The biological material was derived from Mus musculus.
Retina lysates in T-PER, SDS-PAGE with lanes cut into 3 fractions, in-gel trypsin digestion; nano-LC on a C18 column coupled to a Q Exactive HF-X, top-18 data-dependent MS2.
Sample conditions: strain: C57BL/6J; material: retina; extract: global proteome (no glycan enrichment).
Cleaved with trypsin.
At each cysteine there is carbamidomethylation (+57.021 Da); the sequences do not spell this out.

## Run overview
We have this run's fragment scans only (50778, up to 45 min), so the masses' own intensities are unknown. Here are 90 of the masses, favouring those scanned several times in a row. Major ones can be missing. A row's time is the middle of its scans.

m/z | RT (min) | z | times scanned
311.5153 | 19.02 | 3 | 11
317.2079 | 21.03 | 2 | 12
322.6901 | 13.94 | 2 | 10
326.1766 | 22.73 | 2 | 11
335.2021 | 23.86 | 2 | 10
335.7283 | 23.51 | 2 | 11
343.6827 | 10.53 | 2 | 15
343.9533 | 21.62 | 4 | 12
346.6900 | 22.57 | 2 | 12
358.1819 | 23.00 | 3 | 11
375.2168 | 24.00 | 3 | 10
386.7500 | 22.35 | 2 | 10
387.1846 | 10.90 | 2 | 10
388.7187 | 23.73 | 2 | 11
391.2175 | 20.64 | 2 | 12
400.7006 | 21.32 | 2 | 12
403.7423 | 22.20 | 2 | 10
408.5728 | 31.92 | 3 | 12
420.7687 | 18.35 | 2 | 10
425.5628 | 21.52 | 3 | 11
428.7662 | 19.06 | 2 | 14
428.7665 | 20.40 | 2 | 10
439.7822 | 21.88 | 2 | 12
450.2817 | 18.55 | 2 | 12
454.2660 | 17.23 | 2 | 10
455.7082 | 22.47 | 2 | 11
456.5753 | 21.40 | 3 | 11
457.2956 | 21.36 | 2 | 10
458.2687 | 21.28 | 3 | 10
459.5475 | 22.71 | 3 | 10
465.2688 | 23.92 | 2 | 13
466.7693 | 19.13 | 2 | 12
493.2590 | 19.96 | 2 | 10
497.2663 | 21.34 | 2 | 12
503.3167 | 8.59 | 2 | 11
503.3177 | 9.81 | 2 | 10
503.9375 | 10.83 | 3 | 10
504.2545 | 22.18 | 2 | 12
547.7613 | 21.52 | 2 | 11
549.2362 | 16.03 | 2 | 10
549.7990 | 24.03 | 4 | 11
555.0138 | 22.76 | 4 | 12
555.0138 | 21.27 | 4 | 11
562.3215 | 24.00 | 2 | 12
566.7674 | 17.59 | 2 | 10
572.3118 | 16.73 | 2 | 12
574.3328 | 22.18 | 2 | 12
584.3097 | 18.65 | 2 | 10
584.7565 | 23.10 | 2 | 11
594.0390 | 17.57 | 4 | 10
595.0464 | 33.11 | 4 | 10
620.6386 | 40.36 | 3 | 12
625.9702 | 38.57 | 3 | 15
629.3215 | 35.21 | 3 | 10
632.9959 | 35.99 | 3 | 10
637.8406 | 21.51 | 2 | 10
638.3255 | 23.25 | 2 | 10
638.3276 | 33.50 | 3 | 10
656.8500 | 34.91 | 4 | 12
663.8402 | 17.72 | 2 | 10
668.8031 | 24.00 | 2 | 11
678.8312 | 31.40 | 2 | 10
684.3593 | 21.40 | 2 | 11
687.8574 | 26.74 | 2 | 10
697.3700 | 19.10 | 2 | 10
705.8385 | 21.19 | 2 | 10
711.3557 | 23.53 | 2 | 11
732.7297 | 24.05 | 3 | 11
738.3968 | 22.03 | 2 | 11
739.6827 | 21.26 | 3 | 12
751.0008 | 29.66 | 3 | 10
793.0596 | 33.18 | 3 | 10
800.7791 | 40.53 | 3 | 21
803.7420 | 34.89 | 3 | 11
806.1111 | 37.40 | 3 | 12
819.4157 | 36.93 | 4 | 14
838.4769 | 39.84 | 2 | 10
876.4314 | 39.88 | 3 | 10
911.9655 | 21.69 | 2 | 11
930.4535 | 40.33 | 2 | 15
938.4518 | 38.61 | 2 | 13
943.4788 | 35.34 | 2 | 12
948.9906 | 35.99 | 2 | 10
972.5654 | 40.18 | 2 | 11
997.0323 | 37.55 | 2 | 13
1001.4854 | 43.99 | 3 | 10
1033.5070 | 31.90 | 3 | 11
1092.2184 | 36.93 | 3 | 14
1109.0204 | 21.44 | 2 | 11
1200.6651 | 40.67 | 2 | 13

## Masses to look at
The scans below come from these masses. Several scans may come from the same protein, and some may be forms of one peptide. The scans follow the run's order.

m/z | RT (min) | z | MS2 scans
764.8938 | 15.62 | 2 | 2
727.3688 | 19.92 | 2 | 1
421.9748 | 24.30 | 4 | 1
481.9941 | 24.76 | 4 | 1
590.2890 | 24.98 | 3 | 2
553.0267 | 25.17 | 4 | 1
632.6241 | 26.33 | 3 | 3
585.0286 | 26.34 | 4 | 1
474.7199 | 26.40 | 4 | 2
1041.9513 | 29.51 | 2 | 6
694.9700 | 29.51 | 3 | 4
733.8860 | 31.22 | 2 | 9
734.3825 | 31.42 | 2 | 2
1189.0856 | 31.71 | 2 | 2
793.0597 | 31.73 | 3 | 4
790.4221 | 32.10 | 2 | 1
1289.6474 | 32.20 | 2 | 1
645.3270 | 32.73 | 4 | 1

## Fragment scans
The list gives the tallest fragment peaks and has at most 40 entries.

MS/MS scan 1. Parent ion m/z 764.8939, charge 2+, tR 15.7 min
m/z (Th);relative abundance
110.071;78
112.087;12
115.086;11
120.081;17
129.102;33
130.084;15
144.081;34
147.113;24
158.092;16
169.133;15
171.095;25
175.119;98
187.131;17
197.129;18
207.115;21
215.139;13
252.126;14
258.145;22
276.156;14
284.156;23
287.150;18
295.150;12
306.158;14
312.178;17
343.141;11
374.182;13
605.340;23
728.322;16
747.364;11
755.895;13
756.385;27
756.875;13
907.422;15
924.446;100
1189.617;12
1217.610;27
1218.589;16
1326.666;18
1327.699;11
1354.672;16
Assignments:
  924.446 y(8)
  175.119 y(1)
  110.071 immonium H
  1217.610 b(11)
  756.385 precursor-NH3^2+
  605.340 b(5)
  197.129 b(2)-H2O
  1326.666 a(12)
  120.081 immonium F
  312.178 y(2)
  728.322 y(6)
  158.092 y(1)-NH3
  1354.672 b(12)
  907.422 y(8)-NH3
  215.139 b(2)
  755.895 precursor-H2O^2+
  295.150 y(2)-NH3
  112.087 immonium R-NH3
  1189.617 a(11)
Peptide call: LTSFRPVACANHR
Conf.: 0.90
Source protein: Beta-crystallin A4 (Cryba4, Q9JJV0)

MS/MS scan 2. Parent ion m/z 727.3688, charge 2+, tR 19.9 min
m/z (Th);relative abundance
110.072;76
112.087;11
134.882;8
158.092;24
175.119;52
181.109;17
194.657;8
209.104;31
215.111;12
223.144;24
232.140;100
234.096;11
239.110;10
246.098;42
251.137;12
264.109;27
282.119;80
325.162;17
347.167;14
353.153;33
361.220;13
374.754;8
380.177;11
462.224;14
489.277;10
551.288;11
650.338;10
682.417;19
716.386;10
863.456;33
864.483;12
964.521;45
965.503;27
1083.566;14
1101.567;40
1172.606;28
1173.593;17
Assignments:
  282.119 b(3)
  110.072 immonium H
  175.119 y(1)
  964.521 y(8)
  1101.567 y(9)
  353.153 b(4)
  863.456 y(7)
  209.104 internal-HA
  1172.606 y(10)
  264.109 b(3)-H2O
  158.092 y(1)-NH3
  181.109 internal-HA-CO
  325.162 a(4)
  1083.566 y(9)-H2O
  361.220 y(3)
  551.288 y(9)^2+
  112.087 immonium R-NH3
  489.277 y(4)
  239.110 internal-HT
Peptide call: GSHAHTFQVQSVR
Conf.: 0.99
Source protein: Beta-crystallin A4 (Cryba4, Q9JJV0)

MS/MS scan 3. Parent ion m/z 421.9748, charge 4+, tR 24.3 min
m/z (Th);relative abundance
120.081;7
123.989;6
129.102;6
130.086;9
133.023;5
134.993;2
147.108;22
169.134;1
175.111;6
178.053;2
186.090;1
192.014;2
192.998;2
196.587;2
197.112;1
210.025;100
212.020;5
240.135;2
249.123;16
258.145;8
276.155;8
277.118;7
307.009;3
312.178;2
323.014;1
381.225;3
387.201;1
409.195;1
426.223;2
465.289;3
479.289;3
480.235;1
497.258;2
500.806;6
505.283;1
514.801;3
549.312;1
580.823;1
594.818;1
Assignments:
  120.081 immonium F
  381.225 b(6)^2+
  479.289 b(8)^2+
  514.801 b(9)^2+
  312.178 y(2)
  426.223 y(3)
  497.258 y(4)
  594.818 b(10)^2+
  480.235 y(4)-NH3
  409.195 y(3)-NH3
Peptide call: RLTSFRPVACANHR
Conf.: 0.90
Source protein: Beta-crystallin A4 (Cryba4, Q9JJV0)

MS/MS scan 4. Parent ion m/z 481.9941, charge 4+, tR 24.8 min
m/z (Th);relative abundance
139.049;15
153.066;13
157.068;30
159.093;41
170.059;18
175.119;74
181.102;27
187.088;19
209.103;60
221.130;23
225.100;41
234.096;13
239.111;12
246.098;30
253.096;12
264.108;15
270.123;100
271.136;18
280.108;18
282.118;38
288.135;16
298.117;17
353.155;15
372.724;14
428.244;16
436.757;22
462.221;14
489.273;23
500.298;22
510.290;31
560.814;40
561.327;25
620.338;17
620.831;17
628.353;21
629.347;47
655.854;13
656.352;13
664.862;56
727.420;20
Assignments:
  175.119 y(1)
  209.103 internal-HA
  664.862 y(11)^2+
  629.347 y(10)^2+
  225.100 internal-SH
  159.093 immonium W
  560.814 y(9)^2+
  282.118 internal-GSH
  510.290 y(8)^2+
  436.757 y(7)^2+
  500.298 y(4)-NH3
  628.353 y(5)-NH3
  727.420 y(6)-NH3
  620.831 y(10)-NH3^2+
  298.117 b(2)-H2O
  620.338 y(10)-H2O^2+
  288.135 a(2)
  428.244 y(7)-NH3^2+
  353.155 internal-GSHA
  264.108 internal-GSH-H2O
  372.724 y(6)^2+
  656.352 y(11)-NH3^2+
  655.854 y(11)-H2O^2+
Peptide call: EWGSHAHTFQVQSVRR
Conf.: 0.99
Source protein: Beta-crystallin A4 (Cryba4, Q9JJV0)

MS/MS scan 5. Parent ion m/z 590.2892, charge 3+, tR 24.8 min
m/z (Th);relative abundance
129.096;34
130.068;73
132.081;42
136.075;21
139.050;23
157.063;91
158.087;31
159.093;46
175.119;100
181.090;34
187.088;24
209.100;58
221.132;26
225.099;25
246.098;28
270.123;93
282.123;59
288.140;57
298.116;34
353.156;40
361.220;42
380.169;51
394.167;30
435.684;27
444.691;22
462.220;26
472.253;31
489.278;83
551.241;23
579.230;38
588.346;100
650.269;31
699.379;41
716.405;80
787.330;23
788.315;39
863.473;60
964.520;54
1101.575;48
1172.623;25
Against scan 2, the neutral mass is about 315.12 Da heavier. The peaks in common include that scan's y(1), y(3), y(4), y(7), y(8), y(9) and y(10).
Assignments:
  588.346 y(5)
  175.119 y(1)
  489.278 y(4)
  716.405 y(6)
  863.473 y(7)
  964.520 y(8)
  1101.575 y(9)
  159.093 immonium W
  361.220 y(3)
  699.379 y(6)-NH3
  353.156 internal-GSHA
  579.230 b(5)-H2O
  298.116 b(2)-H2O
  650.269 b(6)-H2O
  472.253 y(4)-NH3
  394.167 b(7)-H2O^2+
  1172.623 y(10)
  225.099 internal-SH
  787.330 b(7)-H2O
  444.691 b(8)-H2O^2+
Peptide call: EWGSHAHTFQVQSVR
Conf.: 0.99
Source protein: Beta-crystallin A4 (Cryba4, Q9JJV0)

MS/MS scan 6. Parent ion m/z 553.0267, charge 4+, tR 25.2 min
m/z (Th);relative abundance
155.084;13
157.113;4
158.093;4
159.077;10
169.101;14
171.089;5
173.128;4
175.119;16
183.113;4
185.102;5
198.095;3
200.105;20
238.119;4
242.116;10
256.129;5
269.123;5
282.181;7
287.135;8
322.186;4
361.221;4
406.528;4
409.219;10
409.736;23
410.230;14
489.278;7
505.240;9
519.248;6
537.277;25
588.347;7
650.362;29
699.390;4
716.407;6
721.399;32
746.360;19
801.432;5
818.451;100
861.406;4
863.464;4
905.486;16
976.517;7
Relative to scan 5, this peptide measures about 440.23 Da heavier. Recurring here: scan 5's y(1), y(3), y(4), y(5), y(6) and y(7).
Assignments:
  175.119 y(1)
  588.347 y(5)
  489.278 y(4)
  519.248 b(8)^2+
  716.407 y(6)
  158.093 y(1)-NH3
  863.464 y(7)
  699.390 y(6)-NH3
  361.221 y(3)
Peptide call: HFREWGSHAHTFQVQSVR
Conf.: 0.90
Source protein: Beta-crystallin A4 (Cryba4, Q9JJV0)

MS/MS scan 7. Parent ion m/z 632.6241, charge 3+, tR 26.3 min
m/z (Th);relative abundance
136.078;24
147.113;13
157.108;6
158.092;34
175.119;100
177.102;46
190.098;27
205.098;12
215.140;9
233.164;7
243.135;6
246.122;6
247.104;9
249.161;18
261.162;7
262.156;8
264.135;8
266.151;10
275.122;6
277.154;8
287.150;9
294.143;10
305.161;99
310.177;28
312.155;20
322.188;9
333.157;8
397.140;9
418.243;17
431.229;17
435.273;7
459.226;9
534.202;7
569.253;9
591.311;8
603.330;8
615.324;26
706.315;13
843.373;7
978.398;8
Assignments:
  305.161 a(3)
  177.102 a(2)
  310.177 y(2)
  136.078 immonium Y
  706.315 y(6)
  147.113 y(1)
  205.098 b(2)
  569.253 y(5)
  333.157 b(3)
  843.373 y(7)
Peptide call: GFQYILESDHHSGDYK
Conf.: 0.90
Source protein: Beta-crystallin A4 (Cryba4, Q9JJV0)

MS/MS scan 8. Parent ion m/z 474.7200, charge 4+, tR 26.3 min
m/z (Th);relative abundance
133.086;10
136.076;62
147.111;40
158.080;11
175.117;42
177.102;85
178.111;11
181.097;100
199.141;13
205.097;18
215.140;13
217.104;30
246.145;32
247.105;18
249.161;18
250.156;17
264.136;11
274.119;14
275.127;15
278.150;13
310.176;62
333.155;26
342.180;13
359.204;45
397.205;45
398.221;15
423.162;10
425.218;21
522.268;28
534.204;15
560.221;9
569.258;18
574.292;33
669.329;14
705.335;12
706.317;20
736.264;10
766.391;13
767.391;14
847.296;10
Same neutral mass as scan 7, in a different charge state and at about the same time. Recurring here: that scan's b(2), b(3), y(1), y(2), y(5) and y(6).
Assignments:
  177.102 a(2)
  310.176 y(2)
  136.076 immonium Y
  147.111 y(1)
  333.155 b(3)
  706.317 y(6)
  205.097 b(2)
  569.258 y(5)
Peptide call: GFQYILESDHHSGDYK
Conf.: 0.90
Source protein: Beta-crystallin A4 (Cryba4, Q9JJV0)

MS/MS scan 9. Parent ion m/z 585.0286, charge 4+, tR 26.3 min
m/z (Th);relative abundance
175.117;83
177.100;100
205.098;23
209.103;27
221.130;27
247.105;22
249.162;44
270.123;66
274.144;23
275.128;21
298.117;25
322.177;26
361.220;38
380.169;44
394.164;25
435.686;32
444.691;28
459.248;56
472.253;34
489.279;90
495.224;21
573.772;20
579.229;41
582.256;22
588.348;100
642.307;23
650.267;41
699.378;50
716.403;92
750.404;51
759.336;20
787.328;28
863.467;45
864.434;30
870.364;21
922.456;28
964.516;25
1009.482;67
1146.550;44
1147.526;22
Assignments:
  177.100 a(2)
  175.117 y(1)
  1009.482 y(8)
  459.248 y(3)
  750.404 y(5)
  1146.550 y(9)
  922.456 y(7)
  205.098 b(2)
  642.307 y(10)^2+
  573.772 y(9)^2+
Peptide call: GFQYILESDHHSGDYKHFR picked at isotope +1
Conf.: 0.90
Source protein: Beta-crystallin A4 (Cryba4, Q9JJV0)

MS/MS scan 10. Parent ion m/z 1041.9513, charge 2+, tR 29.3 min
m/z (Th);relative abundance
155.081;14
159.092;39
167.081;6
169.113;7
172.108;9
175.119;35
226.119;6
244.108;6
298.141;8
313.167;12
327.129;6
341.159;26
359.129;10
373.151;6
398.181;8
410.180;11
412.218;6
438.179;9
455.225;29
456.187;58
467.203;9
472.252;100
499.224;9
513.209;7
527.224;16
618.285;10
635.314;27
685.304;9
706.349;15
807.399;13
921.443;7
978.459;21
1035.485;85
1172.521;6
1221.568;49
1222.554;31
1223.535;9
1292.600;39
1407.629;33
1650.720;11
Assignments:
  472.252 y(4)
  1035.485 y(10)
  456.187 internal-PGWD
  1221.568 y(11)
  159.092 immonium W
  1292.600 y(12)
  175.119 y(1)
  1407.629 y(13)
  455.225 y(4)-NH3
  635.314 y(5)
  341.159 internal-PGW
  978.459 y(9)
  527.224 internal-PGWDA
  706.349 y(6)
  155.081 internal-PG
  807.399 y(7)
  1650.720 y(15)
  618.285 y(5)-NH3
  298.141 internal-PAE
  921.443 y(8)
  244.108 internal-GW
  373.151 internal-WDA
Peptide call: GDYPGWDAWGGNTAYPAER
Conf.: 0.99
Source protein: Beta-crystallin A4 (Cryba4, Q9JJV0)

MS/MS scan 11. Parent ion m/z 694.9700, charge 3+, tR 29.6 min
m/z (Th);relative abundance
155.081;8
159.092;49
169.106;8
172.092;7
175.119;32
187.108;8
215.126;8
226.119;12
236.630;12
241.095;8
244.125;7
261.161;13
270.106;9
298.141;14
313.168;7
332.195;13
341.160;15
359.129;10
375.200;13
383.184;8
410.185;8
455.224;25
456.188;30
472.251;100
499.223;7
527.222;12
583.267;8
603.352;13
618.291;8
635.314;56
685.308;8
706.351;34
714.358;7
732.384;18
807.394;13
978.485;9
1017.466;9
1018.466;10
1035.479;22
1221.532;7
Same neutral mass as scan 10, in a different charge state and at about the same time. Recurring here: that scan's y(1), y(4), y(5), y(6), y(7) and y(10).
Assignments:
  472.251 y(4)
  635.314 y(5)
  159.092 immonium W
  706.351 y(6)
  175.119 y(1)
  456.188 internal-PGWD
  455.224 y(4)-NH3
  1035.479 y(10)
  341.160 internal-PGW
  298.141 internal-PAE
  375.200 y(3)
  807.394 y(7)
  527.222 internal-PGWDA
  236.630 y(4)^2+
  1018.466 y(10)-NH3
  1017.466 y(10)-H2O
  618.291 y(5)-NH3
  155.081 internal-PG
  583.267 y(16)^3+
Peptide call: GDYPGWDAWGGNTAYPAER
Conf.: 0.90
Source protein: Beta-crystallin A4 (Cryba4, Q9JJV0)

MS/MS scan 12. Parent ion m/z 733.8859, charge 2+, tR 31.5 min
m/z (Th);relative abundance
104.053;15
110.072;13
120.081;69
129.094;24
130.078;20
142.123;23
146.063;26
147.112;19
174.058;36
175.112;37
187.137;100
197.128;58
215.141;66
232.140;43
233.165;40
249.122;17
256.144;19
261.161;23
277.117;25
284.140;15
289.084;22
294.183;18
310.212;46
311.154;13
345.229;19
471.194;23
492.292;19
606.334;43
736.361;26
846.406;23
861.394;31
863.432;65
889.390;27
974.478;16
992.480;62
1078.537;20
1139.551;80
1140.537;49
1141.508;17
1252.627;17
Assignments:
  1139.551 y(9)
  120.081 immonium F
  215.141 b(2)
  863.432 y(7)
  992.480 y(8)
  197.128 b(2)-H2O
  310.212 b(3)-H2O
  606.334 y(5)
  232.140 y(2)
  233.165 internal-IF-CO
  277.117 internal-FE
  261.161 internal-IF
  846.406 y(7)-NH3
  345.229 y(3)
  492.292 y(4)
  1252.627 y(10)
  249.122 internal-FE-CO
  974.478 y(8)-H2O
Peptide call: LTIFEQENFLGR
Conf.: 0.99
Source protein: Beta-crystallin A4 (Cryba4, Q9JJV0)

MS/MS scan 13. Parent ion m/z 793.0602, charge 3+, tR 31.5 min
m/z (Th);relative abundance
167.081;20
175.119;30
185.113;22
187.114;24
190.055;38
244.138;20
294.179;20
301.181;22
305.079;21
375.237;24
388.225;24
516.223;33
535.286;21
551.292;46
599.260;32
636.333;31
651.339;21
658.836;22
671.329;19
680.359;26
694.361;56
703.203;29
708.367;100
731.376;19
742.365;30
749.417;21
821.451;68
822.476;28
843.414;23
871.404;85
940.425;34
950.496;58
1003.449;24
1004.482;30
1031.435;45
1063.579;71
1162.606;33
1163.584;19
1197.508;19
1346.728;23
Assignments:
  708.367 y(6)
  871.404 b(7)
  1063.579 y(9)
  821.451 y(7)
  950.496 y(8)
  1031.435 b(8)
  516.223 b(8)^2+
  599.260 b(10)-H2O^2+
  742.365 b(6)
  175.119 y(1)
  375.237 y(3)
  1003.449 a(8)
  843.414 a(7)
  1346.728 y(12)
  651.339 y(5)
  1197.508 b(10)-H2O
  671.329 b(5)
Peptide call: RHEFTAECPSVLELGFETVR
Conf.: 0.99
Source protein: Beta-crystallin A4 (Cryba4, Q9JJV0)

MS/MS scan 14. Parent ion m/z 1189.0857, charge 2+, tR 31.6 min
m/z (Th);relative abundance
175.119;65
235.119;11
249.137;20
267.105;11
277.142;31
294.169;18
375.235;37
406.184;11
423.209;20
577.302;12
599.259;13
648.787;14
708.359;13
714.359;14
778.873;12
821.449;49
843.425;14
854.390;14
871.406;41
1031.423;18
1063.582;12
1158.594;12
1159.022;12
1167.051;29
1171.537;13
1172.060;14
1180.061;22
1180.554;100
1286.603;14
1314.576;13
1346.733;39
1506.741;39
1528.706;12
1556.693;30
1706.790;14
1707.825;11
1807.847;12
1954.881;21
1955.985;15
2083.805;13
Same neutral mass as scan 13, in a different charge state and at about the same time. Shared peaks include scan 13's b(7), b(8), y(1), y(3), y(6), y(7), y(9) and y(12).
Assignments:
  1180.554 precursor-NH3^2+
  175.119 y(1)
  821.449 y(7)
  871.406 b(7)
  1346.733 y(12)
  1506.741 y(13)
  375.235 y(3)
  277.142 b(2)-NH3
  1556.693 b(13)
  1180.061 precursor-H2O^2+
  423.209 b(3)
  294.169 b(2)
  1031.423 b(8)
  854.390 b(7)-NH3
  648.787 b(11)-H2O^2+
  599.259 b(10)-H2O^2+
  708.359 y(6)
  1314.576 b(11)
  778.873 b(13)^2+
  1063.582 y(9)
  406.184 b(3)-NH3
Peptide call: RHEFTAECPSVLELGFETVR
Conf.: 0.90
Source protein: Beta-crystallin A4 (Cryba4, Q9JJV0)

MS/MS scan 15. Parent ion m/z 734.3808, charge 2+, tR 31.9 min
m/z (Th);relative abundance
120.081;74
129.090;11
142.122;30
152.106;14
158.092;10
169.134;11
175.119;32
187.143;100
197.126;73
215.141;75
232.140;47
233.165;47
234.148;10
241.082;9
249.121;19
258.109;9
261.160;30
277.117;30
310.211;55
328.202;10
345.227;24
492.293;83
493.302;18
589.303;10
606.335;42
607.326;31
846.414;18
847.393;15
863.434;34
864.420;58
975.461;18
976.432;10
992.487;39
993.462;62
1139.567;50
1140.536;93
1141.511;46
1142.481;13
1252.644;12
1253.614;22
Compared with scan 12, this peptide measures about 0.99 Da heavier. The peaks in common include that scan's b(2), y(2), y(3) and y(4). Moved by the same mass: scan 12's y(5) to 607.326, y(7) to 864.420, y(8) to 993.462, y(9) to 1140.536, y(10) to 1253.614.
Assignments:
  187.143 a(2)
  1140.536 y(9)
  492.293 y(4)
  215.141 b(2)
  120.081 immonium F
  197.126 b(2)-H2O
  993.462 y(8)
  864.420 y(7)
  310.211 b(3)-H2O
  233.165 internal-IF-CO
  232.140 y(2)
  175.119 y(1)
  607.326 y(5)
  261.160 internal-IF
  277.117 internal-FE
  345.227 y(3)
  1253.614 y(10)
  249.121 internal-FE-CO
  975.461 y(8)-H2O
  846.414 y(7)-H2O
  847.393 y(7)-NH3
  976.432 y(8)-NH3
  158.092 y(1)-NH3
  328.202 y(3)-NH3
  258.109 internal-EQ
Peptide call: LTIFEQEN[Deamidated]FLGR
Conf.: 0.80
Runners-up: LTIFEQ[Deamidated]ENFLGR - 0.15
Source protein: Beta-crystallin A4 (Cryba4, Q9JJV0)

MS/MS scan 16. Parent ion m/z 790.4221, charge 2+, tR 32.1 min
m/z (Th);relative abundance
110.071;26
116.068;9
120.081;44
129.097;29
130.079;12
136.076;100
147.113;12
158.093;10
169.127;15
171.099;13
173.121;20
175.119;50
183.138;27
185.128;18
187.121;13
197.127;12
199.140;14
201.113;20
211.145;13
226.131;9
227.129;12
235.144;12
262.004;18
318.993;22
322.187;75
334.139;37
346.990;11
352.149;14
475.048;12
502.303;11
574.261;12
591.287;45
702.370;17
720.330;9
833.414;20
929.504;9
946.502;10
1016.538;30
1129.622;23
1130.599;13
Assignments:
  136.076 immonium Y
  175.119 y(1)
  334.139 b(3)-H2O
  1016.538 y(9)
  1129.622 y(10)
  702.370 y(6)
  352.149 b(3)
  502.303 y(4)
  158.093 y(1)-NH3
  929.504 y(8)
Peptide call: STYVLSNLAEVVER
Conf.: 0.99
Source protein: F-box only protein 22 (Fbxo22, Q78JE5)

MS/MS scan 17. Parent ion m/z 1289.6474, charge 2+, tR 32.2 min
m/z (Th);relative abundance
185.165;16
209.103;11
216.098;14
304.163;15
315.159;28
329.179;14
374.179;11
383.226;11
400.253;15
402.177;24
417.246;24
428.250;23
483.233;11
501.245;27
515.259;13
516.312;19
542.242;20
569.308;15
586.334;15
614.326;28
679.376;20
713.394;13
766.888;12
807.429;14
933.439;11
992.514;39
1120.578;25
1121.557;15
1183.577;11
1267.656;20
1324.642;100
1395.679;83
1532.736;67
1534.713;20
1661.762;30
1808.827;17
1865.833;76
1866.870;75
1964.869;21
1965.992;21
Assignments:
  1324.642 y(11)
  1395.679 y(12)
  1532.736 y(13)
  992.514 y(8)
  614.326 b(6)
  1120.578 y(9)
  417.246 y(3)
  402.177 internal-SGAW
  428.250 b(5)
  1267.656 y(10)
  679.376 y(5)
  516.312 y(4)
  185.165 a(2)
  400.253 a(5)
  586.334 a(6)
  304.163 y(2)
  329.179 internal-LSGA
  807.429 y(6)
  216.098 internal-SGA
  713.394 b(7)
  766.888 y(13)^2+
  1183.577 b(11)
  209.103 internal-HA
  933.439 y(16)^2+
Peptide call: VLSGAWVGFEHAGFQGQQYVLER
Conf.: 0.99
Source protein: Beta-crystallin A4 (Cryba4, Q9JJV0)

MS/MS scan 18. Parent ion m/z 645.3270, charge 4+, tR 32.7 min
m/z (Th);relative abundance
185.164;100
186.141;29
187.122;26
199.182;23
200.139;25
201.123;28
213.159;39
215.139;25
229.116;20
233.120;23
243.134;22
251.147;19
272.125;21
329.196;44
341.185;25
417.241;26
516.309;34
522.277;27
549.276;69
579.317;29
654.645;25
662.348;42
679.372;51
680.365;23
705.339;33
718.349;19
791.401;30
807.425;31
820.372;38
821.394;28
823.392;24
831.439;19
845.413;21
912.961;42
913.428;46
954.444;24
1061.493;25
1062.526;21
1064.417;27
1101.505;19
Same neutral mass as scan 17, at another charge. The peaks in common include scan 17's y(3), y(4), y(5) and y(6).
Assignments:
  185.164 a(2)
  679.372 y(5)
  662.348 y(5)-NH3
  213.159 b(2)
  516.309 y(4)
  807.425 y(6)
  417.241 y(3)
Peptide call: VLSGAWVGFEHAGFQGQQYVLER
Conf.: 0.60
Source protein: Beta-crystallin A4 (Cryba4, Q9JJV0), if the peptide is right

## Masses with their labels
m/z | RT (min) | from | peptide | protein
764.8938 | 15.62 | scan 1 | LTSFRPVACANHR | Cryba4
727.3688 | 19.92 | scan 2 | GSHAHTFQVQSVR | Cryba4
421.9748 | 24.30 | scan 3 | RLTSFRPVACANHR | Cryba4
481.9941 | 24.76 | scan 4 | EWGSHAHTFQVQSVRR | Cryba4
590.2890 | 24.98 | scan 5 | EWGSHAHTFQVQSVR | Cryba4
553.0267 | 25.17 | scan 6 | HFREWGSHAHTFQVQSVR | Cryba4
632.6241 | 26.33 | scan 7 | GFQYILESDHHSGDYK | Cryba4
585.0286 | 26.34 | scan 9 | GFQYILESDHHSGDYKHFR picked at isotope +1 | Cryba4
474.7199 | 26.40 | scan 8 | GFQYILESDHHSGDYK | Cryba4
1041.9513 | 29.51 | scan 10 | GDYPGWDAWGGNTAYPAER | Cryba4
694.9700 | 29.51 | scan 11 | GDYPGWDAWGGNTAYPAER | Cryba4
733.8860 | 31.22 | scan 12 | LTIFEQENFLGR | Cryba4
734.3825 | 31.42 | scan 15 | LTIFEQEN[Deamidated]FLGR (site uncertain) | Cryba4
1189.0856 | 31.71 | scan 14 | RHEFTAECPSVLELGFETVR | Cryba4
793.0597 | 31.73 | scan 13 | RHEFTAECPSVLELGFETVR | Cryba4
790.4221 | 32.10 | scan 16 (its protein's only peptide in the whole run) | STYVLSNLAEVVER | Fbxo22 (rests on one peptide)
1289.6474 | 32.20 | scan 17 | VLSGAWVGFEHAGFQGQQYVLER | Cryba4
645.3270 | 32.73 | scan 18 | VLSGAWVGFEHAGFQGQQYVLER (uncertain) | Cryba4, if the peptide is right

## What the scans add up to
- Scans 1, 2, 3, 4, 5, 6, 7, 8, 9, 10, 11, 12, 13, 14, 15 and 17: 12 peptides of Beta-crystallin A4 (Cryba4, Q9JJV0). These scans cover residues 26-45, 49-103, 107-118 and 159-193 of its 196 residues. Scan 18 may belong here too.